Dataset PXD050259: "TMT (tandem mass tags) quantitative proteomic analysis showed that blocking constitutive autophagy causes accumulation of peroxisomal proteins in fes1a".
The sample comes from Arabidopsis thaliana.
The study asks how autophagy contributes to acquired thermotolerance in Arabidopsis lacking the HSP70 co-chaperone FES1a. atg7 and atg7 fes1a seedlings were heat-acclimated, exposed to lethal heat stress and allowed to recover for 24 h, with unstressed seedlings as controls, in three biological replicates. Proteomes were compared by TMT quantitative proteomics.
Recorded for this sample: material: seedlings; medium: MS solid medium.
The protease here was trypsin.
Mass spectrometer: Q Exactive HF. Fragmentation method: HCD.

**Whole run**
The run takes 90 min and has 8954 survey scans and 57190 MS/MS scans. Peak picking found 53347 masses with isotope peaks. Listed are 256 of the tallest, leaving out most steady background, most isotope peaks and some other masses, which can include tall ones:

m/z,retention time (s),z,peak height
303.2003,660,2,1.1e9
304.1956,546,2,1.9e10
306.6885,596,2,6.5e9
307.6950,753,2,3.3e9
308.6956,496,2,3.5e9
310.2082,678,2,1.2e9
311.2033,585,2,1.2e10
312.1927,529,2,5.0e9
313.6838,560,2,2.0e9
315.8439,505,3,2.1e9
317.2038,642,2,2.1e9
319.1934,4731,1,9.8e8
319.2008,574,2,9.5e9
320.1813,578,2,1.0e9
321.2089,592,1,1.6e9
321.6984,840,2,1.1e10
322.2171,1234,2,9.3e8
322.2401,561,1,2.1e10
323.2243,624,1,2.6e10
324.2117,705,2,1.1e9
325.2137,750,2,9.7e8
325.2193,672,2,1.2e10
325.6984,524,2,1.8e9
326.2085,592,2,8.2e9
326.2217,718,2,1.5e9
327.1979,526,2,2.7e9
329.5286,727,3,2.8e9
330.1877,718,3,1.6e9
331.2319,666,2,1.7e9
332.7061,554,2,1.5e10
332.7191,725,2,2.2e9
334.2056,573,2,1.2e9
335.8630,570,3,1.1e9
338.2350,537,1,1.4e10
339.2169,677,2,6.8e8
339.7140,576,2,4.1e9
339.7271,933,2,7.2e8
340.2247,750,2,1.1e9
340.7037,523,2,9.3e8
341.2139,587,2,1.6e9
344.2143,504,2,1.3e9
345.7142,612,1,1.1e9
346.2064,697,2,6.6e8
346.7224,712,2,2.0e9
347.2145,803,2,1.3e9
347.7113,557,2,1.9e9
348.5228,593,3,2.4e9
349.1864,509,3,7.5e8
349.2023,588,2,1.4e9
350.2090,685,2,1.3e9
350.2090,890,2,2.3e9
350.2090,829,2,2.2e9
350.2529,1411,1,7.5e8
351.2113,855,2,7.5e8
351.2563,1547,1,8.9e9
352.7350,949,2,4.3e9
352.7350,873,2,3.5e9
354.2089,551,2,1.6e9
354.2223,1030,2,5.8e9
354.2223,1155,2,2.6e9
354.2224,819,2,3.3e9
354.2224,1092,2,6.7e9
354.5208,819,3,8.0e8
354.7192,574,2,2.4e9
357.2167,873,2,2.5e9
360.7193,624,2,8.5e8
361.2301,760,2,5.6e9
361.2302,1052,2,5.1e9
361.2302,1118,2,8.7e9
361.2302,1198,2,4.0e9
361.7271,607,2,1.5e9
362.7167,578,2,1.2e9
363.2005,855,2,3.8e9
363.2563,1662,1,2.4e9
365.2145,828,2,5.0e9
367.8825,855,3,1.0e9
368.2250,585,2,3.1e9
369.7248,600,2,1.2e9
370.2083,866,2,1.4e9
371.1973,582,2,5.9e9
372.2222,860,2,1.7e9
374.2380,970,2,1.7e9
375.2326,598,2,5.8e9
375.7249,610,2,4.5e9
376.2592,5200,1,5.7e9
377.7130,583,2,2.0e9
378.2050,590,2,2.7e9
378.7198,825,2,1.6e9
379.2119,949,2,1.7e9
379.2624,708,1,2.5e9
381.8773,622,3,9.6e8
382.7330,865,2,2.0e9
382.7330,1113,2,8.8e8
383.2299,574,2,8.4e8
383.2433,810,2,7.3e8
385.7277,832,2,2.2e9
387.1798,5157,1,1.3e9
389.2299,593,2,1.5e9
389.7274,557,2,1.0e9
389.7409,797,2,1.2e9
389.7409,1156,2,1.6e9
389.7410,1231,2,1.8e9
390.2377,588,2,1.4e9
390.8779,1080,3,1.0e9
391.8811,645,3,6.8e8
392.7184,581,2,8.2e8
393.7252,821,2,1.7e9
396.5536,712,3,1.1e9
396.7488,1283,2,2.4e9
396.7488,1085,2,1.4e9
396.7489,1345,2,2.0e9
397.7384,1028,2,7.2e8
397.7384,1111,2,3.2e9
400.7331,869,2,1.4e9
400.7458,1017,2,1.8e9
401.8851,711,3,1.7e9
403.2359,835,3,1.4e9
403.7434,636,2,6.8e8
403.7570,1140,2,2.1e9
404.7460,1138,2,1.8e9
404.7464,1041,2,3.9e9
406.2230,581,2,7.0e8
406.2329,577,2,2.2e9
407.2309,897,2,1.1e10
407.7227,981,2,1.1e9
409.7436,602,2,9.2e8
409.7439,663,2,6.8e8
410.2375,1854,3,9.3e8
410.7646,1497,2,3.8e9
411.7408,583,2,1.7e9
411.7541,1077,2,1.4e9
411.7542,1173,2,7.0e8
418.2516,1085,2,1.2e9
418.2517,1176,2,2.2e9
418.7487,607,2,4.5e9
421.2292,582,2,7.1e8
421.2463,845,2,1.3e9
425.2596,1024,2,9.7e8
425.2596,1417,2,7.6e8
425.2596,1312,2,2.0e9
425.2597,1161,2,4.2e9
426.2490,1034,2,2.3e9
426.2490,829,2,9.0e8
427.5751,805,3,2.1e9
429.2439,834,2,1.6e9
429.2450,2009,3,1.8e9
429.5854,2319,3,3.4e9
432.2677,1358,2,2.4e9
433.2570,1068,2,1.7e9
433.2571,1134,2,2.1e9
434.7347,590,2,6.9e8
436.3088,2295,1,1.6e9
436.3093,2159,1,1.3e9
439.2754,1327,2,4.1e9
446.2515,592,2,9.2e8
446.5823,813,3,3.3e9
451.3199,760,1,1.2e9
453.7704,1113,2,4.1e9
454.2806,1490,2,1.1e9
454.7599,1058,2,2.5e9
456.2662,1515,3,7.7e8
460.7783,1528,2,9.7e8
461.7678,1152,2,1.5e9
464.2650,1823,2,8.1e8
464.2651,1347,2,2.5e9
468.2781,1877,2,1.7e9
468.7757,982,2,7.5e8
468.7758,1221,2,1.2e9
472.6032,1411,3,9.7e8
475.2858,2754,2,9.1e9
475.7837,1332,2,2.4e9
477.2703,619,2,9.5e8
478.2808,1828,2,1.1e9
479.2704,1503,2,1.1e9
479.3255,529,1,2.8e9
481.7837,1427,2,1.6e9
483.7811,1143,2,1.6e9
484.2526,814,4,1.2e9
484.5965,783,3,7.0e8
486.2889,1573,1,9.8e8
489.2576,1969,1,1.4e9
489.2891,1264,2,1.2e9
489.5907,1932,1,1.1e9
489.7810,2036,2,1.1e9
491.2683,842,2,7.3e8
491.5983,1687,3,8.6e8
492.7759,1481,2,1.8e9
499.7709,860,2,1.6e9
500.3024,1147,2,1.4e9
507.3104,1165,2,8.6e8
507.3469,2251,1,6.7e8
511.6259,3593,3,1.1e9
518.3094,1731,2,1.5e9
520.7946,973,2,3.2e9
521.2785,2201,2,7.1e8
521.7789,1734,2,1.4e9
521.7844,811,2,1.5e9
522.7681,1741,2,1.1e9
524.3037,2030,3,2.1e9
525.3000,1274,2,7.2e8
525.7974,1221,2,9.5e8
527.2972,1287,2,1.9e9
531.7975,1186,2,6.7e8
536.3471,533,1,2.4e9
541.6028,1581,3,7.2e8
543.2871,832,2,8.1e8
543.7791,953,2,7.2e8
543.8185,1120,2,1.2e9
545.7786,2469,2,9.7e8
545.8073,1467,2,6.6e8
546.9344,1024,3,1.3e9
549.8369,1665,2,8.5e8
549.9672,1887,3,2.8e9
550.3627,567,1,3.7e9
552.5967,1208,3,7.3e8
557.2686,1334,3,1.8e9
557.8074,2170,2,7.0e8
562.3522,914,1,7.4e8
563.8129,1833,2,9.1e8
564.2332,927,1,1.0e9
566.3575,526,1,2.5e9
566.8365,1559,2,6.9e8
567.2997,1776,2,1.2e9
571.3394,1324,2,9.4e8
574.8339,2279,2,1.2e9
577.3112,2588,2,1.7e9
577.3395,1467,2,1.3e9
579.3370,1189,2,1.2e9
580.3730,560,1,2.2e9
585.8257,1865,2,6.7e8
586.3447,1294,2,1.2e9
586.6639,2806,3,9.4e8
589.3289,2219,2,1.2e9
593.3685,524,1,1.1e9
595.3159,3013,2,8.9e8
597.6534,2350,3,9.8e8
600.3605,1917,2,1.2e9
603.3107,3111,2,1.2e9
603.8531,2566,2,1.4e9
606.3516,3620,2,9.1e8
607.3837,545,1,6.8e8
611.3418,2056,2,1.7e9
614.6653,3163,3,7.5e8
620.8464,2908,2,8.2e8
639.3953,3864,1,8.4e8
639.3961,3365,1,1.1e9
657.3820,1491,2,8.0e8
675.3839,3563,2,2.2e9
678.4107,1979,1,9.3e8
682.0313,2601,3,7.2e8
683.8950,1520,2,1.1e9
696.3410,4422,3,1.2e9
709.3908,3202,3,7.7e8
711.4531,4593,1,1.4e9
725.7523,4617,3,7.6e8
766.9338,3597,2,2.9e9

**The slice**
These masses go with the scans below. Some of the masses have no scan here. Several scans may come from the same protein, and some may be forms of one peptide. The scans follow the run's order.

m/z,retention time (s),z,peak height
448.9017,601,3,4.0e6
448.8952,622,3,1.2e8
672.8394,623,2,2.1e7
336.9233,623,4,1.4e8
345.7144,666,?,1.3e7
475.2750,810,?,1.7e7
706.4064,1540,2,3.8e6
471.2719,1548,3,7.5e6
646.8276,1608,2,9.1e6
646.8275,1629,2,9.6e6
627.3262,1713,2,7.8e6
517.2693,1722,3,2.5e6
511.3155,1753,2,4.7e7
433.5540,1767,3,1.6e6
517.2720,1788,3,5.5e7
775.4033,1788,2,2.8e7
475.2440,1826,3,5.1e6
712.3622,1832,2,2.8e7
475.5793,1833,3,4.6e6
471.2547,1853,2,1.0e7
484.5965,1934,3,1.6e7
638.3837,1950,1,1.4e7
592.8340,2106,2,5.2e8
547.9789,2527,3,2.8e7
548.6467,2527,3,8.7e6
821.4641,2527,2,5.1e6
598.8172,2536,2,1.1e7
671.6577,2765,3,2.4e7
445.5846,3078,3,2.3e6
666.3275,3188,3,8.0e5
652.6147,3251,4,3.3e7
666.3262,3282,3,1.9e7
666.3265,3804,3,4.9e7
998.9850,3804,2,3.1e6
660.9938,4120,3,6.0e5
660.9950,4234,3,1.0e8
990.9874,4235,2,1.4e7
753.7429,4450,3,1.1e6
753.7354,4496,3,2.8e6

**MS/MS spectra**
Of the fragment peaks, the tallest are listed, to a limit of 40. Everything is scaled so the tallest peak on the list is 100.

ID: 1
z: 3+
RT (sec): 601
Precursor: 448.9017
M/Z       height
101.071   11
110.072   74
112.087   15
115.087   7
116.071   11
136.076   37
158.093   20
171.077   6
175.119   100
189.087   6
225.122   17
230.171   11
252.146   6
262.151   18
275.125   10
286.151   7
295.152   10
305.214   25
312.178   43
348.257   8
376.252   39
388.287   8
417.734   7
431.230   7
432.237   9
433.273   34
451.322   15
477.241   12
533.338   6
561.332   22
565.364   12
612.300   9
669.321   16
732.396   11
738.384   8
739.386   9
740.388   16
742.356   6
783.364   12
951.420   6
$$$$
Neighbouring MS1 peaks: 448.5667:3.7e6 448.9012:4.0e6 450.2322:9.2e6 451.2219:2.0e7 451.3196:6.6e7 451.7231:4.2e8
Identified fragments: 175.119 (y1 +R), 312.178 (y2 +H), 225.122 (y3 2+ +H), 612.300 (y4 +Y), 669.321 (y5 +G), 783.364 (y6 +N), 376.252 (b1 +(tmtpro)-A), 433.273 (b2 +G), 561.332 (b3 +Q), 732.396 (b5 +NG), 158.093 (y1-NH3), 295.152 (y2-NH3), 951.420 (y8-NH3), 348.257 (a1), 533.338 (a3), 275.125 (internal HH), 101.071 (immonium Q), 110.072 (immonium H), 112.087 (immonium R-NH3), 136.076 (immonium Y), 305.214 (whole tag)
Best match: (tmtpro)-AGQNGYHHR via the M+1 peak
P(correct): 0.99
Source protein: Large ribosomal subunit protein uL3z (ARP1, P17094) (or a close relative)

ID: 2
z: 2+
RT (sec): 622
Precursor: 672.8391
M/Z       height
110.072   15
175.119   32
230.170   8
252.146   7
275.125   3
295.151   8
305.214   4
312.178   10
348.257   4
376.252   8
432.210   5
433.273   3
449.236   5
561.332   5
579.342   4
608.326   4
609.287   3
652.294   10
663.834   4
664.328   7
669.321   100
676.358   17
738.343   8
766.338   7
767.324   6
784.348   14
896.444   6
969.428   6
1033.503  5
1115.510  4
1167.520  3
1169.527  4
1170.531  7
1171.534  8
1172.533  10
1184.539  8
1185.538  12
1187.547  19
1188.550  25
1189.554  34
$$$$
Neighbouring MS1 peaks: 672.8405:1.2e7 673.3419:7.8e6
Identified fragments: 175.119 (y1 +R), 312.178 (y2 +H), 449.236 (y3 +H), 669.321 (y5 +GY), 784.348 (y6 +N(deam)), 969.428 (y8 +GQ), 376.252 (b1 +(tmtpro)-A), 433.273 (b2 +G), 561.332 (b3 +Q), 676.358 (b4 +N(deam)), 896.444 (b6 +GY), 1033.503 (b7 +H), 295.151 (y2-NH3), 432.210 (y3-NH3), 652.294 (y5-NH3), 767.324 (y6-NH3), 348.257 (a1), 663.834 (parent-H2O 2+), 664.328 (parent-NH3 2+), 275.125 (internal HH), 110.072 (immonium H), 305.214 (whole tag)
Best match: (tmtpro)-AGQN(deam)GYHHR
P(correct): 0.99
Source protein: Large ribosomal subunit protein uL3z (ARP1, P17094) (or a close relative)

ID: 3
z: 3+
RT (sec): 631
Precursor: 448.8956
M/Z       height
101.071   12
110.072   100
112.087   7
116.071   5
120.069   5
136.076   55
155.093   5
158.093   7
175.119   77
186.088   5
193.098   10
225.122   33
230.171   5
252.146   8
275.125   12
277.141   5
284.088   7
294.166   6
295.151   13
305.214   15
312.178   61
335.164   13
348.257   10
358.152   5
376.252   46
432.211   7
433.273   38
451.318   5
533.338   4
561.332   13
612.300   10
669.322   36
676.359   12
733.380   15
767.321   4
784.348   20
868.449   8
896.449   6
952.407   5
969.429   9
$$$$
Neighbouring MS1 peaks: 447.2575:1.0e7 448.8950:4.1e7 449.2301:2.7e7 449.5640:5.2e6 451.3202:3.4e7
The same neutral mass as scan 2, in a different charge state and at about the same time. Shared peaks include scan 2's b3, b4, b6, y1, y2, y5, y6 and y8.
Identified fragments: 175.119 (y1 +R), 312.178 (y2 +H), 225.122 (y3 2+ +H), 612.300 (y4 +Y), 669.322 (y5 +G), 335.164 (y5 2+), 784.348 (y6 +N(deam)), 969.429 (y8 +GQ), 376.252 (b1 +(tmtpro)-A), 433.273 (b2 +G), 561.332 (b3 +Q), 676.359 (b4 +N(deam)), 733.380 (b5 +G), 896.449 (b6 +Y), 158.093 (y1-NH3), 294.166 (y2-H2O), 295.151 (y2-NH3), 432.211 (y3-NH3), 767.321 (y6-NH3), 952.407 (y8-NH3), 348.257 (a1), 533.338 (a3), 868.449 (a6), 186.088 (internal GQ), 275.125 (internal HH), 358.152 (internal GYH), 101.071 (immonium Q), 110.072 (immonium H), 112.087 (immonium R-NH3), 136.076 (immonium Y), 305.214 (whole tag)
Best match: (tmtpro)-AGQN(deam)GYHHR
P(correct): 0.99
Source protein: Large ribosomal subunit protein uL3z (ARP1, P17094) (or a close relative)

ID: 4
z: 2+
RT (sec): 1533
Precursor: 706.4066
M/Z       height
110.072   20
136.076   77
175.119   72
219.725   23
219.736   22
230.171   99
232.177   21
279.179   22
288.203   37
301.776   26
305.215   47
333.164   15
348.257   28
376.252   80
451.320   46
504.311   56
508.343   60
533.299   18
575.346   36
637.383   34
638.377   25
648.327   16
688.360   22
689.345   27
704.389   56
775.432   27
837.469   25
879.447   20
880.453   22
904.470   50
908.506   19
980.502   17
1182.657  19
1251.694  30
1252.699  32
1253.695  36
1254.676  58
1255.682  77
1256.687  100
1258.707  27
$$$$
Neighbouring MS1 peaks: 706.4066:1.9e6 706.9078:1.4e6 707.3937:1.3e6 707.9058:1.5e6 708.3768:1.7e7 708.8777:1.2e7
Identified fragments: 451.320 (y1 +K(tmtpro)), 508.343 (y2 +G), 637.383 (y3 +E), 837.469 (y5 +EA), 908.506 (y6 +A), 376.252 (b1 +(tmtpro)-A), 504.311 (b2 +Q), 575.346 (b3 +A), 704.389 (b4 +E), 775.432 (b5 +A), 904.470 (b6 +E), 348.257 (a1), 305.215 (whole tag)
Best match: (tmtpro)-AQAEAEGK(tmtpro)
P(correct): 0.99
Source protein: Large ribosomal subunit protein eL8z (RPL7AA, P49692) (or a close relative)

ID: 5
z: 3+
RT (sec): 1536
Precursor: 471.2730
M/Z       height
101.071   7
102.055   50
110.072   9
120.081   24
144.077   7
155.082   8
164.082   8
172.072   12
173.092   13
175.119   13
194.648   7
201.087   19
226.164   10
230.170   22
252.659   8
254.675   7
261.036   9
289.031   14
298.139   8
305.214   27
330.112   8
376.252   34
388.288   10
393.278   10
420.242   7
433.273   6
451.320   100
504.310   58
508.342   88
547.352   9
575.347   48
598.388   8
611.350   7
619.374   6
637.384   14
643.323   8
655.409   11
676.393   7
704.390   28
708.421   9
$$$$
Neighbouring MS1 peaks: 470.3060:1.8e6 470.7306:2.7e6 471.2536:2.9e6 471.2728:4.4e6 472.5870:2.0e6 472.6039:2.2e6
The same neutral mass as scan 4, in a different charge state and at about the same time. Recurring here: scan 4's b1, b2, b3, b4, y1, y2 and y3.
Identified fragments: 451.320 (y1 +K(tmtpro)), 226.164 (y1 2+), 508.342 (y2 +G), 254.675 (y2 2+), 637.384 (y3 +E), 708.421 (y4 +A), 376.252 (b1 +(tmtpro)-A), 504.310 (b2 +Q), 575.347 (b3 +A), 704.390 (b4 +E), 619.374 (y3-H2O), 547.352 (a3), 676.393 (a4), 173.092 (internal AE-CO), 201.087 (internal AE), 101.071 (immonium Q), 102.055 (immonium E), 305.214 (whole tag)
Best match: (tmtpro)-AQAEAEGK(tmtpro)
P(correct): 0.99
Source protein: Large ribosomal subunit protein eL8z (RPL7AA, P49692) (or a close relative)

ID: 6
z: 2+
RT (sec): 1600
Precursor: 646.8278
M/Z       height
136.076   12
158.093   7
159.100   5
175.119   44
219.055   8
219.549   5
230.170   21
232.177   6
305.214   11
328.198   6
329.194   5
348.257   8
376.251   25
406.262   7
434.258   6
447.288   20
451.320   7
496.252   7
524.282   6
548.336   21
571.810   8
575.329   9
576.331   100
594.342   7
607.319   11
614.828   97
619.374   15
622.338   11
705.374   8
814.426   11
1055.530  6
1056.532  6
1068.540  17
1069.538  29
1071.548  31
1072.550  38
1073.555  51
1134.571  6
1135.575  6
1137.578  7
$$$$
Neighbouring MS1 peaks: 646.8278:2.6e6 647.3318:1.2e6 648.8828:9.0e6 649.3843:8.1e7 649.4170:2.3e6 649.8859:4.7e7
Identified fragments: 175.119 (y1 +R), 524.282 (y4 +YSV), 406.262 (b1 +(tmtpro)-T), 622.338 (b3 +SE), 158.093 (y1-NH3), 607.319 (y5-CH4SO), 705.374 (b4-CH4SO), 594.342 (a3), 614.828 (parent-CH4SO 2+), 136.076 (immonium Y), 305.214 (whole tag)
Best match: (tmtpro)-TSEM(ox)YSVR
P(correct): 0.90
Source protein: Very-long-chain (3R)-3-hydroxyacyl-CoA dehydratase PASTICCINO 2 (PAS2, Q8VZB2)

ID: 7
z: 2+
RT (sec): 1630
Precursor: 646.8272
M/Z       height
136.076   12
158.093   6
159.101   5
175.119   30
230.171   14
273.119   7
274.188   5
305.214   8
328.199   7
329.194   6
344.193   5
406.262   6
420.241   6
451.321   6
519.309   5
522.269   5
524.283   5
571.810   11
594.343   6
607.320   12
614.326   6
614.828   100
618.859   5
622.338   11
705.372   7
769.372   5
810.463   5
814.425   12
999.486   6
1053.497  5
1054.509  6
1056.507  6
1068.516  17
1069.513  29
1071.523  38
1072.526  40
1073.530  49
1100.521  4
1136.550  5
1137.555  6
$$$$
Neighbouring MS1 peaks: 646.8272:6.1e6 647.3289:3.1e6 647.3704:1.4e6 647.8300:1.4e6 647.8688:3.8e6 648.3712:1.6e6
Same precursor as scan 6. Shared peaks include that scan's b1, b3, y1 and y4.
Identified fragments: 175.119 (y1 +R), 274.188 (y2 +V), 524.283 (y4 +YS), 406.262 (b1 +(tmtpro)-T), 622.338 (b3 +SE), 769.372 (b4 +M(ox)), 158.093 (y1-NH3), 344.193 (y3-NH3), 607.320 (y5-CH4SO), 705.372 (b4-CH4SO), 1100.521 (b7-H2O), 594.343 (a3), 614.828 (parent-CH4SO 2+), 136.076 (immonium Y), 305.214 (whole tag)
Best match: (tmtpro)-TSEM(ox)YSVR
P(correct): 0.99
Source protein: Very-long-chain (3R)-3-hydroxyacyl-CoA dehydratase PASTICCINO 2 (PAS2, Q8VZB2)

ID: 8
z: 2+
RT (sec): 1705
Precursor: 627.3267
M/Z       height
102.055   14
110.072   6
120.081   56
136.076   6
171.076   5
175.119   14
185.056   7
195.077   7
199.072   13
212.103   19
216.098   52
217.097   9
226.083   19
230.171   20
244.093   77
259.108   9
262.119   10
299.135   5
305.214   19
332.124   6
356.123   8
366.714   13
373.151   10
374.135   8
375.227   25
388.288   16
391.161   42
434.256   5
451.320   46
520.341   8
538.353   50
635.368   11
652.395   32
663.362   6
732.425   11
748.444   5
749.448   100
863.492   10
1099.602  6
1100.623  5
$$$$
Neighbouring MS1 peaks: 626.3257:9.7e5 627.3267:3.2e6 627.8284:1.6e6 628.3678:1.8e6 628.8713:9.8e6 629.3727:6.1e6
Identified fragments: 451.320 (y1 +K(tmtpro)), 538.353 (y2 +S), 652.395 (y3 +N), 749.448 (y4 +P), 375.227 (y4 2+), 863.492 (y5 +N), 244.093 (b2 +NE), 391.161 (b3 +F), 520.341 (y2-H2O), 635.368 (y3-NH3), 732.425 (y4-NH3), 366.714 (y4-NH3 2+), 226.083 (b2-H2O), 373.151 (b3-H2O), 374.135 (b3-NH3), 216.098 (a2), 212.103 (internal NP), 262.119 (internal FN), 299.135 (internal PNS), 102.055 (immonium E), 120.081 (immonium F), 305.214 (whole tag)
Best match: NEFNPNSK(tmtpro)
P(correct): 0.99
Source protein: Ras-related protein RABA5c (RABA5C, P28187)

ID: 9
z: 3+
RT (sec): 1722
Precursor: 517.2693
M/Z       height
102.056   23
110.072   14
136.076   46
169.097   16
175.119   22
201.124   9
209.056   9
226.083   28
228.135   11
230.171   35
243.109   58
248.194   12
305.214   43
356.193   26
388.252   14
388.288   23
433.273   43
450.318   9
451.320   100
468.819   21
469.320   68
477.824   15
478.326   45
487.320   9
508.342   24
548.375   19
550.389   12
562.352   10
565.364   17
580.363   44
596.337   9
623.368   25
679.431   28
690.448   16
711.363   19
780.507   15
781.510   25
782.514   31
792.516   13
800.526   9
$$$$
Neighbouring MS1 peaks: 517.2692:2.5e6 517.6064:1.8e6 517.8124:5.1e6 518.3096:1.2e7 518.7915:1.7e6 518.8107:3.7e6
Identified fragments: 451.320 (y1 +K(tmtpro)), 508.342 (y2 +G), 623.368 (y3 +D), 433.273 (b1 +(tmtpro)-Q), 596.337 (b2 +Y), 711.363 (b3 +D), 102.056 (immonium E), 136.076 (immonium Y), 305.214 (whole tag)
Best match: (tmtpro)-QYDSEDGK(tmtpro)
P(correct): 0.99
Source protein: Large ribosomal subunit protein uL3z (ARP1, P17094)

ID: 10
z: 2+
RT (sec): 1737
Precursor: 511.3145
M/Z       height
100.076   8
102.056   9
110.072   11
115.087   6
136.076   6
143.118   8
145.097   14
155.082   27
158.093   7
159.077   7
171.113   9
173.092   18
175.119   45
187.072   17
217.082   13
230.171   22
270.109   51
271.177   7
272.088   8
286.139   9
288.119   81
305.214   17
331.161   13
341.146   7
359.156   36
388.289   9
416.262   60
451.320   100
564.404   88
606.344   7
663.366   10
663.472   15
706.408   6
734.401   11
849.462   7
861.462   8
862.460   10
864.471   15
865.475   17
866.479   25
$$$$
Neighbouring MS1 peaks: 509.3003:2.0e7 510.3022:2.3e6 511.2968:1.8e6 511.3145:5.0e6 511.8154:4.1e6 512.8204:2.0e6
Identified fragments: 451.320 (y1 +K(tmtpro)), 564.404 (y2 +I), 663.472 (y3 +V), 173.092 (b2 +AT), 288.119 (b3 +D), 359.156 (b4 +A), 155.082 (b2-H2O), 270.109 (b3-H2O), 341.146 (b4-H2O), 145.097 (a2), 331.161 (a4), 143.118 (internal AV-CO), 159.077 (internal DA-CO), 171.113 (internal AV), 187.072 (internal DA), 217.082 (internal TD), 286.139 (internal DAV), 305.214 (whole tag)
Best match: ATDAVIK(tmtpro)
P(correct): 0.98
Source protein: Cytosolic isocitrate dehydrogenase [NADP] (CICDH, Q9SRZ6)

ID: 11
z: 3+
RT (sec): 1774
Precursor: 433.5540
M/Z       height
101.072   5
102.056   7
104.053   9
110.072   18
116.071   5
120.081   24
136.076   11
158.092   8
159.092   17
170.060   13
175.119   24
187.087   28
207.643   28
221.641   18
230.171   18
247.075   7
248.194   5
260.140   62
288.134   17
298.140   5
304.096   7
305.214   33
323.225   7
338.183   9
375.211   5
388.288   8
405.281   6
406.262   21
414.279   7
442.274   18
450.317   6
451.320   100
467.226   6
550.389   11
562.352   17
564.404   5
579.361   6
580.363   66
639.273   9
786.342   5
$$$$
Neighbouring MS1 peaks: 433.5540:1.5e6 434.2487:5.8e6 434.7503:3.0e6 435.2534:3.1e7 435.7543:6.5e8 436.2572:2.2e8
Identified fragments: 175.119 (y1 +R), 338.183 (y2 +Y), 467.226 (y3 +Q(deam)), 639.273 (y5 +GD), 786.342 (y6 +F), 442.274 (b1 +(tmtpro)-H), 221.641 (b1 2+), 158.092 (y1-NH3), 414.279 (a1), 110.072 (immonium H), 120.081 (immonium F), 136.076 (immonium Y), 305.214 (whole tag)
Best match: (tmtpro)-HAFGDQ(deam)YR
P(correct): 0.99
Source protein: Cytosolic isocitrate dehydrogenase [NADP] (CICDH, Q9SRZ6) (or a close relative)

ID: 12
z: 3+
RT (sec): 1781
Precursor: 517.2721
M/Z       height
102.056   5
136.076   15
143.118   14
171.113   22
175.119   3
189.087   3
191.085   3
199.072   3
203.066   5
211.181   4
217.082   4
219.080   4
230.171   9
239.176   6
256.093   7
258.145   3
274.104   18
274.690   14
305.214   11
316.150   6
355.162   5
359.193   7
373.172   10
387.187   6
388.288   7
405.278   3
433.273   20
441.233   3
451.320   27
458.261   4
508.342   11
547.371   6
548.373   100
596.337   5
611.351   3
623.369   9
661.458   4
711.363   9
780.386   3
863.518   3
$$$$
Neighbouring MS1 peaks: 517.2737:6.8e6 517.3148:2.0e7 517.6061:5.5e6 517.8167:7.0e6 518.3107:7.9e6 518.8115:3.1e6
The same precursor as scan 9. Recurring here: that scan's b1, b2, b3, y1, y2 and y3.
Identified fragments: 451.320 (y1 +K(tmtpro)), 508.342 (y2 +G), 623.369 (y3 +D), 433.273 (b1 +(tmtpro)-Q), 596.337 (b2 +Y), 711.363 (b3 +D), 780.386 (b4-H2O), 405.278 (a1), 102.056 (immonium E), 136.076 (immonium Y), 305.214 (whole tag)
Best match: (tmtpro)-QYDSEDGK(tmtpro)
P(correct): 0.99
Source protein: Large ribosomal subunit protein uL3z (ARP1, P17094)

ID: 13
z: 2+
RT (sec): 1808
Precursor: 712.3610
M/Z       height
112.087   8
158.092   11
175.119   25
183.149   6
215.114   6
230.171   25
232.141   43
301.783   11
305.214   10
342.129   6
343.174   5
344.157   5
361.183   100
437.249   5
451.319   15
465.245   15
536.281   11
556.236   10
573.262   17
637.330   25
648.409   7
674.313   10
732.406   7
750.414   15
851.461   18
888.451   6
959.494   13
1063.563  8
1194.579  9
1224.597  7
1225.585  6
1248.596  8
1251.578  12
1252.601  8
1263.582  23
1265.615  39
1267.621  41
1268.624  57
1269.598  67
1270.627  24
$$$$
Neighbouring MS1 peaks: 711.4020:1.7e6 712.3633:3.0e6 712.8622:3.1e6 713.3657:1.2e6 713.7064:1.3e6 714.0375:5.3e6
Identified fragments: 175.119 (y1 +R), 232.141 (y2 +G), 361.183 (y3 +E), 573.262 (y5 +PD), 674.313 (y6 +T), 888.451 (y8 +TI), 465.245 (b1 +(tmtpro)-C(cam)), 536.281 (b2 +A), 637.330 (b3 +T), 750.414 (b4 +I), 851.461 (b5 +T), 158.092 (y1-NH3), 215.114 (y2-NH3), 343.174 (y3-H2O), 344.157 (y3-NH3), 556.236 (y5-NH3), 732.406 (b4-H2O), 437.249 (a1), 342.129 (internal PDE), 112.087 (immonium R-NH3), 305.214 (whole tag)
Best match: (tmtpro)-C(cam)ATITPDEGR
P(correct): 0.99
Source protein: Cytosolic isocitrate dehydrogenase [NADP] (CICDH, Q9SRZ6) (or a close relative)

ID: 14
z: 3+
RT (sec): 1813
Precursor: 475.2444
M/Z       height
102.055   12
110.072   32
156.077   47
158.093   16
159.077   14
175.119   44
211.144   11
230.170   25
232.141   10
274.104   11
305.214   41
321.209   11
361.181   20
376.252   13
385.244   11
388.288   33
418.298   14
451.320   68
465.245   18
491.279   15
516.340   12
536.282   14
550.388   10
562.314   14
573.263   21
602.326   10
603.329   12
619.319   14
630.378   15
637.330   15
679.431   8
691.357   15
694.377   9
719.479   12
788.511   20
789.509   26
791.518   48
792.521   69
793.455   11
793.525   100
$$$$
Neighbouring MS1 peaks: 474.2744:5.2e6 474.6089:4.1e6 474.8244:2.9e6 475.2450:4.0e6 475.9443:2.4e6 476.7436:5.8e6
Same neutral mass as scan 13, at another charge and at about the same time. Recurring here: scan 13's b1, b2, b3, y1, y2, y3 and y5.
Identified fragments: 175.119 (y1 +R), 232.141 (y2 +G), 361.181 (y3 +E), 573.263 (y5 +PD), 465.245 (b1 +(tmtpro)-C(cam)), 536.282 (b2 +A), 637.330 (b3 +T), 158.093 (y1-NH3), 619.319 (b3-H2O), 102.055 (immonium E), 305.214 (whole tag)
Best match: (tmtpro)-C(cam)ATITPDEGR
P(correct): 0.99
Source protein: Cytosolic isocitrate dehydrogenase [NADP] (CICDH, Q9SRZ6) (or a close relative)

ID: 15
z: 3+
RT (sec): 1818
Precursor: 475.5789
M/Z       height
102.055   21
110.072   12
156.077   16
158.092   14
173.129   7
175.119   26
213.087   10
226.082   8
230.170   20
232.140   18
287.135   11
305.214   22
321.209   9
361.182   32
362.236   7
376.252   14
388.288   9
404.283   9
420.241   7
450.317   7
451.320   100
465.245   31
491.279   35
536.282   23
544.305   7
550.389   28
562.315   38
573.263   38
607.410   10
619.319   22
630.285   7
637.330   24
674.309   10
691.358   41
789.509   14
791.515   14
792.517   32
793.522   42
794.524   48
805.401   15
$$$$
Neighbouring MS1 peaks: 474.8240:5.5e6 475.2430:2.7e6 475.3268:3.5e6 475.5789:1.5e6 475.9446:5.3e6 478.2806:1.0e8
Identified fragments: 175.119 (y1 +R), 232.140 (y2 +G), 361.182 (y3 +E), 573.263 (y5 +PD), 287.135 (y5 2+), 674.309 (y6 +T), 465.245 (b1 +(tmtpro)-C(cam)), 536.282 (b2 +A), 637.330 (b3 +T), 158.092 (y1-NH3), 619.319 (b3-H2O), 102.055 (immonium E), 305.214 (whole tag)
Best match: (tmtpro)-C(cam)ATITPDEGR via the M+1 peak
P(correct): 0.99
Source protein: Cytosolic isocitrate dehydrogenase [NADP] (CICDH, Q9SRZ6) (or a close relative)

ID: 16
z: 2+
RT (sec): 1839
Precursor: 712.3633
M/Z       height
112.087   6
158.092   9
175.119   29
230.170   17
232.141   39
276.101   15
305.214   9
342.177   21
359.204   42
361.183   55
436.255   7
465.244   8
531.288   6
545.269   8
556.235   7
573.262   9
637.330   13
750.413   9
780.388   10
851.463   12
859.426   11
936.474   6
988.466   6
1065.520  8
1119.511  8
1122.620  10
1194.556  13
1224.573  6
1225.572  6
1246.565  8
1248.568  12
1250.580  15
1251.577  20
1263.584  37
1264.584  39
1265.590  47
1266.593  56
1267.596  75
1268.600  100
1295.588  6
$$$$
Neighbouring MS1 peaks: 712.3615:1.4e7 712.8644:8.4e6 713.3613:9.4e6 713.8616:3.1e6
Same neutral mass as scan 14, in a different charge state and at about the same time. Recurring here: that scan's b1, b3, y1, y2, y3 and y5.
Identified fragments: 175.119 (y1 +R), 232.141 (y2 +G), 361.183 (y3 +E), 573.262 (y5 +PD), 465.244 (b1 +(tmtpro)-C(cam)), 637.330 (b3 +AT), 750.413 (b4 +I), 851.463 (b5 +T), 158.092 (y1-NH3), 556.235 (y5-NH3), 112.087 (immonium R-NH3), 305.214 (whole tag)
Best match: (tmtpro)-C(cam)ATITPDEGR
P(correct): 0.99
Source protein: Cytosolic isocitrate dehydrogenase [NADP] (CICDH, Q9SRZ6) (or a close relative)

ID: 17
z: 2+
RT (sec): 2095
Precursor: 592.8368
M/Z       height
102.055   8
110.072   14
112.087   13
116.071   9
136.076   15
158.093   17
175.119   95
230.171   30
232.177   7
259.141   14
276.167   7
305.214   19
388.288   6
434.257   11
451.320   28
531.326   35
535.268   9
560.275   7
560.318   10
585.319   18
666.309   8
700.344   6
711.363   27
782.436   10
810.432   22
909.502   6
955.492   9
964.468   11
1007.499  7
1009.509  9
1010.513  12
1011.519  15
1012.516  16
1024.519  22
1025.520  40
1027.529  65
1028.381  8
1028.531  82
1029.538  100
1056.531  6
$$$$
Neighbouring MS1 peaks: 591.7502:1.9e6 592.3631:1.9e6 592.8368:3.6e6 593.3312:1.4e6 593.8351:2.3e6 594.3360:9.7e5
Identified fragments: 175.119 (y1 +R), 276.167 (y2 +T), 531.326 (y5 +GVV), 711.363 (b4), 810.432 (b5 +V), 909.502 (b6 +V), 158.093 (y1-NH3), 259.141 (y2-NH3), 782.436 (a5), 102.055 (immonium E), 112.087 (immonium R-NH3), 136.076 (immonium Y), 305.214 (whole tag)
Best match: (tmtpro)-GYEGVVTR
P(correct): 0.90
Source protein: Large ribosomal subunit protein uL3z (ARP1, P17094) (or a close relative)

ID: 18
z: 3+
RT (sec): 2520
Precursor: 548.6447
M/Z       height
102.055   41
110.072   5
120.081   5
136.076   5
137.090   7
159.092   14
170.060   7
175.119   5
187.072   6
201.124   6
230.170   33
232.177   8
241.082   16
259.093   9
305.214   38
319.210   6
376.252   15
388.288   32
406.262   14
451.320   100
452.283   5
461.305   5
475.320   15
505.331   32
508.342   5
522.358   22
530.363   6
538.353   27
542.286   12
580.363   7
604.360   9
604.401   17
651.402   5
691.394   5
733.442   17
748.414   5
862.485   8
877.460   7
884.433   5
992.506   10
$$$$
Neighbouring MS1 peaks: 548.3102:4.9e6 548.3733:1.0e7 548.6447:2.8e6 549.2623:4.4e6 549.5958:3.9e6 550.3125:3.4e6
Identified fragments: 451.320 (y1 +K(tmtpro)), 522.358 (y2 +A), 651.402 (y3 +E), 406.262 (b1 +(tmtpro)-T), 505.331 (b2 +V), 604.401 (b3 +V), 733.442 (b4 +E), 862.485 (b5 +E), 102.055 (immonium E), 305.214 (whole tag)
Best match: (tmtpro)-TVVEEEEAK(tmtpro) via the M+2 peak
P(correct): 0.99
Source protein: Glutathione S-transferase F6 (GSTF6, P42760) (or a close relative)

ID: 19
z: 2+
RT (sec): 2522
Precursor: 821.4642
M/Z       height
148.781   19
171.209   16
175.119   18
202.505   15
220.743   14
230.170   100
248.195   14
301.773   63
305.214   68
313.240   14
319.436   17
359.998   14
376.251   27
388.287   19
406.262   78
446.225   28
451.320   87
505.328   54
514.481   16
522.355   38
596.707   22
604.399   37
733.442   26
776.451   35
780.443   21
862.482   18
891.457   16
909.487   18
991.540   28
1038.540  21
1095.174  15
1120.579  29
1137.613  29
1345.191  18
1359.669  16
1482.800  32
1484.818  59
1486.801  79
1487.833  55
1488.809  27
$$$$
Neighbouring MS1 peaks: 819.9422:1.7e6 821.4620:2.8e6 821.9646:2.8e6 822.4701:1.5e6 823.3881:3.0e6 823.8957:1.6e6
Identified fragments: 451.320 (y1 +K(tmtpro)), 522.355 (y2 +A), 780.443 (y4 +EE), 909.487 (y5 +E), 1038.540 (y6 +E), 1137.613 (y7 +V), 406.262 (b1 +(tmtpro)-T), 505.328 (b2 +V), 604.399 (b3 +V), 733.442 (b4 +E), 862.482 (b5 +E), 991.540 (b6 +E), 1120.579 (b7 +E), 891.457 (y5-H2O), 305.214 (whole tag)
Best match: (tmtpro)-TVVEEEEAK(tmtpro)
P(correct): 0.99
Source protein: Glutathione S-transferase F6 (GSTF6, P42760) (or a close relative)

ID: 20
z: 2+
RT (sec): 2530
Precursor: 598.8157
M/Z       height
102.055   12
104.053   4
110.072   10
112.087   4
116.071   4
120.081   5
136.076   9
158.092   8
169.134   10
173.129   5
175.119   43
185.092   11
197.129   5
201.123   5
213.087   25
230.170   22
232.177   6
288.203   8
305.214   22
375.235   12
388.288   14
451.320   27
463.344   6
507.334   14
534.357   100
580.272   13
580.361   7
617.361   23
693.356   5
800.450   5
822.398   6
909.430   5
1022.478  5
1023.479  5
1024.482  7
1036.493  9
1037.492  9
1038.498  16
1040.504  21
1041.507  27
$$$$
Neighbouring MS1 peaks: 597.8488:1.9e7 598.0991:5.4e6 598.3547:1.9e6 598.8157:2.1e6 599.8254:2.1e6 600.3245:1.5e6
Identified fragments: 175.119 (y1 +R), 288.203 (y2 +I), 375.235 (y3 +S), 617.361 (y5 +LE), 580.272 (b2 +(tmtpro)-C(cam)D), 693.356 (b3 +L), 822.398 (b4 +E), 909.430 (b5 +S), 158.092 (y1-NH3), 102.055 (immonium E), 112.087 (immonium R-NH3), 305.214 (whole tag)
Best match: (tmtpro)-C(cam)DLESIR
P(correct): 0.99
Source protein: Ras-related protein RABA5c (RABA5C, P28187) (or a close relative)

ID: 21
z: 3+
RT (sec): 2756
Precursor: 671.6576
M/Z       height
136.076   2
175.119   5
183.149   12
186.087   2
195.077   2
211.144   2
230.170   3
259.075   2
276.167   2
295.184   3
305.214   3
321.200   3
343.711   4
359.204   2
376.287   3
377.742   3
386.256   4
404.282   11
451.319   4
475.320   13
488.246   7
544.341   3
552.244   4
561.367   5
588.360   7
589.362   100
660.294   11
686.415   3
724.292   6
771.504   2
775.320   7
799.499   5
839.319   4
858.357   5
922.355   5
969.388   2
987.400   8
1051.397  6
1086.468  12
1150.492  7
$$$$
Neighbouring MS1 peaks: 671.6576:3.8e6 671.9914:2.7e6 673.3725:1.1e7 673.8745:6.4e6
Identified fragments: 175.119 (y1 +R), 276.167 (y2 +T), 552.244 (y4 +EM(ox)), 724.292 (y6 +GD), 839.319 (y7 +D), 404.282 (b1 +(tmtpro)-V), 475.320 (b2 +A), 589.362 (b3 +N), 686.415 (b4 +P), 799.499 (b5 +I), 359.204 (y3-CH4SO), 488.246 (y4-CH4SO), 660.294 (y6-CH4SO), 775.320 (y7-CH4SO), 922.355 (y8-CH4SO), 1051.397 (y9-CH4SO), 376.287 (a1), 561.367 (a3), 771.504 (a5), 183.149 (internal PI-CO), 186.087 (internal AN), 211.144 (internal PI), 305.214 (whole tag)
Best match: (tmtpro)-VANPIVEM(ox)DGDEM(ox)TR
P(correct): 0.99
Source protein: Cytosolic isocitrate dehydrogenase [NADP] (CICDH, Q9SRZ6)

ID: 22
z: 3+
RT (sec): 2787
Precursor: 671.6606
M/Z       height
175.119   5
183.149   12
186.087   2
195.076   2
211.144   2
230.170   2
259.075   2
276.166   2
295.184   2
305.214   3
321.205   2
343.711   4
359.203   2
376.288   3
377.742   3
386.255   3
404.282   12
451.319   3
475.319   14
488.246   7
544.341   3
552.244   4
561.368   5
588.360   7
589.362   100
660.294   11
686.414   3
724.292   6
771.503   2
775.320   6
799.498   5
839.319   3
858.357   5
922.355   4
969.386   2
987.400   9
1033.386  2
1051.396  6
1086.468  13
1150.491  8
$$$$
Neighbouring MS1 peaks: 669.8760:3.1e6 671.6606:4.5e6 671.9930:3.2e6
Same precursor as scan 21. Shared peaks include scan 21's b3, b4, b5, y1, y2, y4, y6 and y7.
Identified fragments: 175.119 (y1 +R), 276.166 (y2 +T), 552.244 (y4 +EM(ox)), 724.292 (y6 +GD), 839.319 (y7 +D), 404.282 (b1 +(tmtpro)-V), 475.319 (b2 +A), 589.362 (b3 +N), 686.414 (b4 +P), 799.498 (b5 +I), 359.203 (y3-CH4SO), 488.246 (y4-CH4SO), 660.294 (y6-CH4SO), 775.320 (y7-CH4SO), 922.355 (y8-CH4SO), 1051.396 (y9-CH4SO), 376.288 (a1), 561.368 (a3), 771.503 (a5), 183.149 (internal PI-CO), 186.087 (internal AN), 211.144 (internal PI), 305.214 (whole tag)
Best match: (tmtpro)-VANPIVEM(ox)DGDEM(ox)TR
P(correct): 0.99
Source protein: Cytosolic isocitrate dehydrogenase [NADP] (CICDH, Q9SRZ6)

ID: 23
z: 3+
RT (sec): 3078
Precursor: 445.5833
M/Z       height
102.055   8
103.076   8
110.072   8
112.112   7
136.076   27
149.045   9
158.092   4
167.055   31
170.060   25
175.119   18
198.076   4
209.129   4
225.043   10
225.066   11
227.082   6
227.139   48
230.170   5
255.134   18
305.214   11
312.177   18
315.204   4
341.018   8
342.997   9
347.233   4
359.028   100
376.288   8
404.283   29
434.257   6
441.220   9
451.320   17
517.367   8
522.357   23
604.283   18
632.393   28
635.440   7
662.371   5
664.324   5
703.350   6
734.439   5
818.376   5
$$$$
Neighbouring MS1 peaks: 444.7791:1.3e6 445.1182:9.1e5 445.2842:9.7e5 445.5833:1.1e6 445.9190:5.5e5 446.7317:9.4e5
Identified fragments: 175.119 (y1 +R), 312.177 (y2 +H), 441.220 (y3 +E), 604.283 (y4 +Y), 703.350 (y5 +V), 818.376 (y6 +D), 404.283 (b1 +(tmtpro)-V), 517.367 (b2 +L), 632.393 (b3 +D), 158.092 (y1-NH3), 376.288 (a1), 102.055 (immonium E), 110.072 (immonium H), 136.076 (immonium Y), 305.214 (whole tag)
Best match: (tmtpro)-VLDVYEHR
P(correct): 0.99
Source protein: Glutathione S-transferase F6 (GSTF6, P42760) (or a close relative)

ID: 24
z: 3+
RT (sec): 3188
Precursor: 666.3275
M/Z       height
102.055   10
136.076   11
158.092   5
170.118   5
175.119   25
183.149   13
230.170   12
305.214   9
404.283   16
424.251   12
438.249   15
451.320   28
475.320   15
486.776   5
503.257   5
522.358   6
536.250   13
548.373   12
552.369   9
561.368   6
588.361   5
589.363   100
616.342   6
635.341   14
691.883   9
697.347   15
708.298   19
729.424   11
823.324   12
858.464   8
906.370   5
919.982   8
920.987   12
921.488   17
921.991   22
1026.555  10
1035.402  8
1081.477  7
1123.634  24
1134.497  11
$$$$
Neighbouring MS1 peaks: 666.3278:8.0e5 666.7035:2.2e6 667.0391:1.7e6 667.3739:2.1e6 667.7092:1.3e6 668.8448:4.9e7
Compared with scan 21, this peptide measures about 15.99 Da lighter. Recurring here: that scan's b1, b2, b3 and y1. Moved by the same mass: that scan's y4 to 536.250, y6 to 708.298, y7 to 823.324.
Identified fragments: 175.119 (y1 +R), 536.250 (y4 +EMT), 708.298 (y6 +GD), 823.324 (y7 +D), 404.283 (b1 +(tmtpro)-V), 475.320 (b2 +A), 589.363 (b3 +N), 158.092 (y1-NH3), 1035.402 (y9-CH4SO), 561.368 (a3), 102.055 (immonium E), 305.214 (whole tag)
Best match: (tmtpro)-VANPIVEM(ox)DGDEMTR
P(correct): 0.99
Source protein: Cytosolic isocitrate dehydrogenase [NADP] (CICDH, Q9SRZ6)
Apparently also in the isolation window: (tmtpro)-VRGEEPPAELLAQER (3+), giving 503.257 (y4), 616.342 (y5), 729.424 (y6), 858.464 (y7), 1026.555 (y9)

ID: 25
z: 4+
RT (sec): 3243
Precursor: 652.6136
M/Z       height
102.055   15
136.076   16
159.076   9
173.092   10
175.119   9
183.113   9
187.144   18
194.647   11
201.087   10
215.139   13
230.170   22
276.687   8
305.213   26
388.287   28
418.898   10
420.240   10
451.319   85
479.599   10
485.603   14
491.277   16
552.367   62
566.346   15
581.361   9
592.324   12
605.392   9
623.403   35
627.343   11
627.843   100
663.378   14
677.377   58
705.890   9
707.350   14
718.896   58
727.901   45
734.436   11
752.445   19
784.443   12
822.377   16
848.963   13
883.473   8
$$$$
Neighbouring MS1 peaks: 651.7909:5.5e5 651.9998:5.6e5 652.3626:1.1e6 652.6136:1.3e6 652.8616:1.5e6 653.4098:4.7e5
Identified fragments: 451.319 (y1 +K(tmtpro)), 552.367 (y2 +T), 276.687 (y2 2+), 623.403 (y3 +A), 752.445 (y4 +E), 627.343 (y9 2+), 420.240 (b1 +(tmtpro)-D), 491.277 (b2 +A), 592.324 (b3 +T), 707.350 (b4 +D), 822.377 (b5 +D), 627.843 (b6 2+ +K(tmtpro)), 677.377 (b7 2+ +V), 727.901 (b8 2+ +T), 784.443 (b9 2+ +I), 848.963 (b10 2+ +E), 605.392 (y3-H2O), 734.436 (y4-H2O), 718.896 (b8-H2O 2+), 883.473 (b11-H2O 2+), 159.076 (internal SA), 173.092 (internal AT), 187.144 (internal TI-CO), 201.087 (internal AE), 215.139 (internal TI), 102.055 (immonium E), 305.213 (whole tag)
Best match: (tmtpro)-DATDDK(tmtpro)VTIESAEATK(tmtpro) via the M+1 peak
P(correct): 0.99
Source protein: Cytosolic isocitrate dehydrogenase [NADP] (CICDH, Q9SRZ6)

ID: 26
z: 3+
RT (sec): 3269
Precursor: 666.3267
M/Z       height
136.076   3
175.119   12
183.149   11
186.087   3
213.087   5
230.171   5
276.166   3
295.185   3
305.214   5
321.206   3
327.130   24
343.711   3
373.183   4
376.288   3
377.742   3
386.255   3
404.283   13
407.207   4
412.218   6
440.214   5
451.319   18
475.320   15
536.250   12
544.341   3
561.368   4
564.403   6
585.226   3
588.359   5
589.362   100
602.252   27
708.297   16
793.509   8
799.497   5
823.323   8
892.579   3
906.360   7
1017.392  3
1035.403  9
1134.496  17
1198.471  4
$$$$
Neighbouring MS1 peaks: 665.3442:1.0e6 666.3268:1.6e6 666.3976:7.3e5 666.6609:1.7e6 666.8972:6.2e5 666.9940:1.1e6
The same precursor as scan 24. The peaks in common include that scan's b1, b2, b3, y1, y4, y6 and y7.
Identified fragments: 175.119 (y1 +R), 276.166 (y2 +T), 407.207 (y3 +M), 536.250 (y4 +E), 708.297 (y6 +GD), 823.323 (y7 +D), 1198.471 (y10 +VEM(ox)), 404.283 (b1 +(tmtpro)-V), 475.320 (b2 +A), 589.362 (b3 +N), 799.497 (b5 +PI), 906.360 (y8-CH4SO), 1035.403 (y9-CH4SO), 376.288 (a1), 561.368 (a3), 186.087 (internal AN), 305.214 (whole tag)
Best match: (tmtpro)-VANPIVEM(ox)DGDEMTR
P(correct): 0.99
Source protein: Cytosolic isocitrate dehydrogenase [NADP] (CICDH, Q9SRZ6)

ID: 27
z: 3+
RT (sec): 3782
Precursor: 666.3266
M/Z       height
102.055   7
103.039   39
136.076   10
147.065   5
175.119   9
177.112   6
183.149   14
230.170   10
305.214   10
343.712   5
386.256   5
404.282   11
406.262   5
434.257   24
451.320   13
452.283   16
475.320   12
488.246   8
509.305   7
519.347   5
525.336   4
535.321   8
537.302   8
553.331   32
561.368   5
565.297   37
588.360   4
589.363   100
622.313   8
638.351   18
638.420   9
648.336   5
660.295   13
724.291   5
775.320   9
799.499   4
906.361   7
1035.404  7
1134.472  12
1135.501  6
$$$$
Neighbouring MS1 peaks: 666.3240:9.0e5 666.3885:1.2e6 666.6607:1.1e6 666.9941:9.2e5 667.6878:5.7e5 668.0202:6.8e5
The same precursor as scan 26, but 9 min later. A modification may sit on another residue here, which would move the fragments between the two sites. The peaks in common include scan 26's b1, b2, b3, b5 and y1.
Identified fragments: 175.119 (y1 +R), 724.291 (y6), 404.282 (b1 +(tmtpro)-V), 475.320 (b2 +A), 589.363 (b3 +N), 799.499 (b5 +PI), 488.246 (y4-CH4SO), 660.295 (y6-CH4SO), 775.320 (y7-CH4SO), 906.361 (y8-CH4SO), 1035.404 (y9-CH4SO), 1134.472 (y10-CH4SO), 561.368 (a3), 102.055 (immonium E), 305.214 (whole tag)
Best match: (tmtpro)-VANPIVEMDGDEM(ox)TR
P(correct): 0.85
Source protein: Cytosolic isocitrate dehydrogenase [NADP] (CICDH, Q9SRZ6)

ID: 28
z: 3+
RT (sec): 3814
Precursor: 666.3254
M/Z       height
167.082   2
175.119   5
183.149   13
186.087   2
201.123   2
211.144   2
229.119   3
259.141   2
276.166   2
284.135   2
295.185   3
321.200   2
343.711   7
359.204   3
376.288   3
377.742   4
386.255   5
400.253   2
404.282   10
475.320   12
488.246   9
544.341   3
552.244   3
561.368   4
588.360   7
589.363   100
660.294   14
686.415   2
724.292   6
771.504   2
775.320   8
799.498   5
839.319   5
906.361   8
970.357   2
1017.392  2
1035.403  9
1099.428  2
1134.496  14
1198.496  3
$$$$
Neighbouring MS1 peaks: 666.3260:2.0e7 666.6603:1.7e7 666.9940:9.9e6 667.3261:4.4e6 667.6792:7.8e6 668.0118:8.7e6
The same precursor as scan 27. The peaks in common include scan 27's b1, b2, b3, b5, y1 and y6.
Identified fragments: 175.119 (y1 +R), 276.166 (y2 +T), 552.244 (y4 +EM(ox)), 724.292 (y6 +GD), 839.319 (y7 +D), 970.357 (y8 +M), 404.282 (b1 +(tmtpro)-V), 475.320 (b2 +A), 589.363 (b3 +N), 686.415 (b4 +P), 799.498 (b5 +I), 259.141 (y2-NH3), 359.204 (y3-CH4SO), 488.246 (y4-CH4SO), 660.294 (y6-CH4SO), 775.320 (y7-CH4SO), 906.361 (y8-CH4SO), 1035.403 (y9-CH4SO), 376.288 (a1), 561.368 (a3), 771.504 (a5), 183.149 (internal PI-CO), 186.087 (internal AN), 201.123 (internal VE-CO), 211.144 (internal PI), 229.119 (internal VE)
Best match: (tmtpro)-VANPIVEMDGDEM(ox)TR
P(correct): 0.99
Source protein: Cytosolic isocitrate dehydrogenase [NADP] (CICDH, Q9SRZ6)

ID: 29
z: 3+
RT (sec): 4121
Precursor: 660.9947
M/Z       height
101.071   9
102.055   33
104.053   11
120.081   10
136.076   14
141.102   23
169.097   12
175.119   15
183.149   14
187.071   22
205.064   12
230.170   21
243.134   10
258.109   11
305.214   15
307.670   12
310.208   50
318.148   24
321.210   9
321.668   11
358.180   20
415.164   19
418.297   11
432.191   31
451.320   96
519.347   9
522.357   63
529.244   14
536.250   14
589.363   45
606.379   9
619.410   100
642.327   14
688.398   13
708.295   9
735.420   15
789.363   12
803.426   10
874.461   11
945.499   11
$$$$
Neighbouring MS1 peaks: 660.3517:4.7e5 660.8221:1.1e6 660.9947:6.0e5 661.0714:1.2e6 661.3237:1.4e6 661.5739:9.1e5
Compared with scan 28, this peptide measures about 15.99 Da lighter. The peaks in common include scan 28's b3 and y1. Moved by the same mass: that scan's y4 to 536.250, y6 to 708.295.
Identified fragments: 175.119 (y1 +R), 536.250 (y4 +EMT), 708.295 (y6 +GD), 589.363 (b3 +(tmtpro)-VAN), 102.055 (immonium E), 104.053 (immonium M), 305.214 (whole tag)
Best match: (tmtpro)-VANPIVEMDGDEMTR
P(correct): 0.90
Source protein: Cytosolic isocitrate dehydrogenase [NADP] (CICDH, Q9SRZ6)

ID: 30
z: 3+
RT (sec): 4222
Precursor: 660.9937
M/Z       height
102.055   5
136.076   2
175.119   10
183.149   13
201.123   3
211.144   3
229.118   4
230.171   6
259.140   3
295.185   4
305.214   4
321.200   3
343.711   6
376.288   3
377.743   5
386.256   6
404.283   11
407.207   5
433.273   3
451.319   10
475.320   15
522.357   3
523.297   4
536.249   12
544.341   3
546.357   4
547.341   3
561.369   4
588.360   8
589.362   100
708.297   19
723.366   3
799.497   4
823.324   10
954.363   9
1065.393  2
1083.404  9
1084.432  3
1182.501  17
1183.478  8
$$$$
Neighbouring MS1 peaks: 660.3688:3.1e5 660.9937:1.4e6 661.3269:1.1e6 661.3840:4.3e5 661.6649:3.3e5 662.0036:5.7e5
Same precursor as scan 29, but 2 min later. Recurring here: scan 29's b3, y1, y4 and y6.
Identified fragments: 175.119 (y1 +R), 407.207 (y3 +MT), 536.249 (y4 +E), 708.297 (y6 +GD), 823.324 (y7 +D), 954.363 (y8 +M), 1083.404 (y9 +E), 404.283 (b1 +(tmtpro)-V), 475.320 (b2 +A), 589.362 (b3 +N), 799.497 (b5 +PI), 259.140 (y2-NH3), 1065.393 (y9-H2O), 376.288 (a1), 561.369 (a3), 183.149 (internal PI-CO), 201.123 (internal VE-CO), 211.144 (internal PI), 229.118 (internal VE), 102.055 (immonium E), 305.214 (whole tag)
Best match: (tmtpro)-VANPIVEMDGDEMTR
P(correct): 0.99
Source protein: Cytosolic isocitrate dehydrogenase [NADP] (CICDH, Q9SRZ6)

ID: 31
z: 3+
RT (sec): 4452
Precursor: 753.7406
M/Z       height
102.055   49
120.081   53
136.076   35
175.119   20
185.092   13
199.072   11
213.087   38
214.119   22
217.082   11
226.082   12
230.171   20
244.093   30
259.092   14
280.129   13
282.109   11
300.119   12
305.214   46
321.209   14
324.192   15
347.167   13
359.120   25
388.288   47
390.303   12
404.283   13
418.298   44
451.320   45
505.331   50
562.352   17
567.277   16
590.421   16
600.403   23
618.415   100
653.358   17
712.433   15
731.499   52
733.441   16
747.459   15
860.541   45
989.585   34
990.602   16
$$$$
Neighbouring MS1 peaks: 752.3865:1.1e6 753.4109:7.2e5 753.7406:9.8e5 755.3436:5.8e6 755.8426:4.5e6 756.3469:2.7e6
Identified fragments: 451.320 (y1 +K(tmtpro)), 712.433 (y3 +NF), 418.298 (b1 +(tmtpro)-I), 505.331 (b2 +S), 618.415 (b3 +I), 731.499 (b4 +I), 860.541 (b5 +E), 989.585 (b6 +E), 600.403 (b3-H2O), 390.303 (a1), 590.421 (a3), 185.092 (internal PD-CO), 199.072 (internal SE-H2O), 213.087 (internal PD), 217.082 (internal SE), 226.082 (internal EN-H2O), 244.093 (internal EN), 259.092 (internal EE), 282.109 (internal PDS-H2O), 300.119 (internal PDS), 102.055 (immonium E), 120.081 (immonium F), 305.214 (whole tag)
Best match: (tmtpro)-ISIIEEPDSEENFK(tmtpro) via the M+1 peak
P(correct): 0.75
Runners-up: (tmtpro)-ISIIEEPDSEEK(tmtpro)FN via the M+1 peak - 0.15
Different peptides fit this precursor.

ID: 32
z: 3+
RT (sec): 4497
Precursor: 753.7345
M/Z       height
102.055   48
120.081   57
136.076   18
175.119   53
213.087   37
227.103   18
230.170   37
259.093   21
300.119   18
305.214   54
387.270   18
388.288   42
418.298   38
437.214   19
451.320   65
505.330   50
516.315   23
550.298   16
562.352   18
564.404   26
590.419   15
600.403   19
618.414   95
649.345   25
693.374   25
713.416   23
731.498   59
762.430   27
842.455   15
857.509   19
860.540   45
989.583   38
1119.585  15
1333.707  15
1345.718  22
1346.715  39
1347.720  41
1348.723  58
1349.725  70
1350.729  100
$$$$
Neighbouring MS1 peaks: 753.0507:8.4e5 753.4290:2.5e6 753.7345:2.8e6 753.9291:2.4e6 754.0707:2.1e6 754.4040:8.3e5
Identified fragments: 713.416 (y3 +K(tmtpro)FN(deam)), 842.455 (y4 +E), 418.298 (b1 +(tmtpro)-I), 505.330 (b2 +S), 618.414 (b3 +I), 731.498 (b4 +I), 860.540 (b5 +E), 989.583 (b6 +E), 600.403 (b3-H2O), 590.419 (a3), 300.119 (internal PDS), 102.055 (immonium E), 120.081 (immonium F), 305.214 (whole tag)
Best match: (tmtpro)-ISIIEEPDSEEK(tmtpro)FN(deam)
P(correct): 0.98
Source protein: hypothetical protein (AT9943_LOCUS7348, A0A7G2E814)

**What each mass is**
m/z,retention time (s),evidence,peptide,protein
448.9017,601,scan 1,(tmtpro)-AGQNGYHHR via the M+1 peak,ARP1 (or a close relative)
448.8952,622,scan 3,(tmtpro)-AGQN(deam)GYHHR,ARP1 (or a close relative)
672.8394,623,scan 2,(tmtpro)-AGQN(deam)GYHHR,ARP1 (or a close relative)
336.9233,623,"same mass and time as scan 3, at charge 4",(tmtpro)-AGQN(deam)GYHHR,ARP1 (or a close relative)
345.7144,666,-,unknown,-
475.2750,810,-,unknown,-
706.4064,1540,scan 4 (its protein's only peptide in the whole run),(tmtpro)-AQAEAEGK(tmtpro),RPL7AA (or a close relative) (rests on one peptide)
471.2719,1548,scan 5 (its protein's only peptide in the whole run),(tmtpro)-AQAEAEGK(tmtpro),RPL7AA (or a close relative) (rests on one peptide)
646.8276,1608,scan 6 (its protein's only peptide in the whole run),(tmtpro)-TSEM(ox)YSVR,PAS2 (rests on one peptide)
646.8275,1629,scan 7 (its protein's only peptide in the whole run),(tmtpro)-TSEM(ox)YSVR,PAS2 (rests on one peptide)
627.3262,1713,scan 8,NEFNPNSK(tmtpro),RABA5C
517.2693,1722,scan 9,(tmtpro)-QYDSEDGK(tmtpro),ARP1
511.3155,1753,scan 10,ATDAVIK(tmtpro),CICDH
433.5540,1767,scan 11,(tmtpro)-HAFGDQ(deam)YR,CICDH (or a close relative)
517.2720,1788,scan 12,(tmtpro)-QYDSEDGK(tmtpro),ARP1
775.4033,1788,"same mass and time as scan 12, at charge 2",(tmtpro)-QYDSEDGK(tmtpro),ARP1
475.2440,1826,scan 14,(tmtpro)-C(cam)ATITPDEGR,CICDH (or a close relative)
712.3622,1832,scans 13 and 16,(tmtpro)-C(cam)ATITPDEGR,CICDH (or a close relative)
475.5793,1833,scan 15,(tmtpro)-C(cam)ATITPDEGR via the M+1 peak,CICDH (or a close relative)
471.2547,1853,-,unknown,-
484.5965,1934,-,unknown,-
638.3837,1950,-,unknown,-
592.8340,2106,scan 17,(tmtpro)-GYEGVVTR,ARP1 (or a close relative)
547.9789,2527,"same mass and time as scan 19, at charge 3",(tmtpro)-TVVEEEEAK(tmtpro),GSTF6 (or a close relative)
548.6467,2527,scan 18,(tmtpro)-TVVEEEEAK(tmtpro) via the M+2 peak,GSTF6 (or a close relative)
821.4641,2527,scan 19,(tmtpro)-TVVEEEEAK(tmtpro),GSTF6 (or a close relative)
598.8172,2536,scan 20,(tmtpro)-C(cam)DLESIR,RABA5C (or a close relative)
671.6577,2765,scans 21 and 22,(tmtpro)-VANPIVEM(ox)DGDEM(ox)TR,CICDH
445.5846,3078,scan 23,(tmtpro)-VLDVYEHR,GSTF6 (or a close relative)
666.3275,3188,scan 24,(tmtpro)-VANPIVEM(ox)DGDEMTR,CICDH
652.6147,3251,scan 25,(tmtpro)-DATDDK(tmtpro)VTIESAEATK(tmtpro) via the M+1 peak,CICDH
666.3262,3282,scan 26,(tmtpro)-VANPIVEM(ox)DGDEMTR,CICDH
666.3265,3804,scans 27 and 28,(tmtpro)-VANPIVEMDGDEM(ox)TR,CICDH
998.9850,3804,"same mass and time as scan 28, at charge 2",(tmtpro)-VANPIVEMDGDEM(ox)TR,CICDH
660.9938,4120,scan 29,(tmtpro)-VANPIVEMDGDEMTR,CICDH
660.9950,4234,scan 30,(tmtpro)-VANPIVEMDGDEMTR,CICDH
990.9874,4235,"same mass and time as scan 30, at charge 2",(tmtpro)-VANPIVEMDGDEMTR,CICDH
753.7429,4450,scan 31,(tmtpro)-ISIIEEPDSEENFK(tmtpro) via the M+1 peak (uncertain),-
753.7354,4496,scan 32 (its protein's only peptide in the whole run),(tmtpro)-ISIIEEPDSEEK(tmtpro)FN(deam),hypothetical protein (A0A7G2E814) (rests on one peptide)

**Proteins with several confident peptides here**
- Scans 1, 2, 3, 9, 12 and 17: 3 peptides of Large ribosomal subunit protein uL3z (ARP1, P17094). These scans cover residues 136-143, 228-235 and 270-278 of its 389 residues. 2 of the peptides could also come from a close relative.
- Scans 8 and 20: 2 peptides of Ras-related protein RABA5c (RABA5C, P28187). These scans cover residues 35-42 and 127-133 of its 214 residues. 1 of the peptides could also come from a close relative.
- Scans 10, 11, 13, 14, 15, 16, 21, 22, 24, 25, 26, 27, 28, 29 and 30: 5 peptides of Cytosolic isocitrate dehydrogenase [NADP] (CICDH, Q9SRZ6). These scans cover residues 8-22, 52-67, 75-84 and 135-149 of its 410 residues. 2 of the peptides could also come from a close relative.
- Scans 18, 19 and 23: 2 peptides of Glutathione S-transferase F6 (GSTF6, P42760). These scans cover residues 131-139 and 143-150 of its 208 residues. Each could also come from a close relative.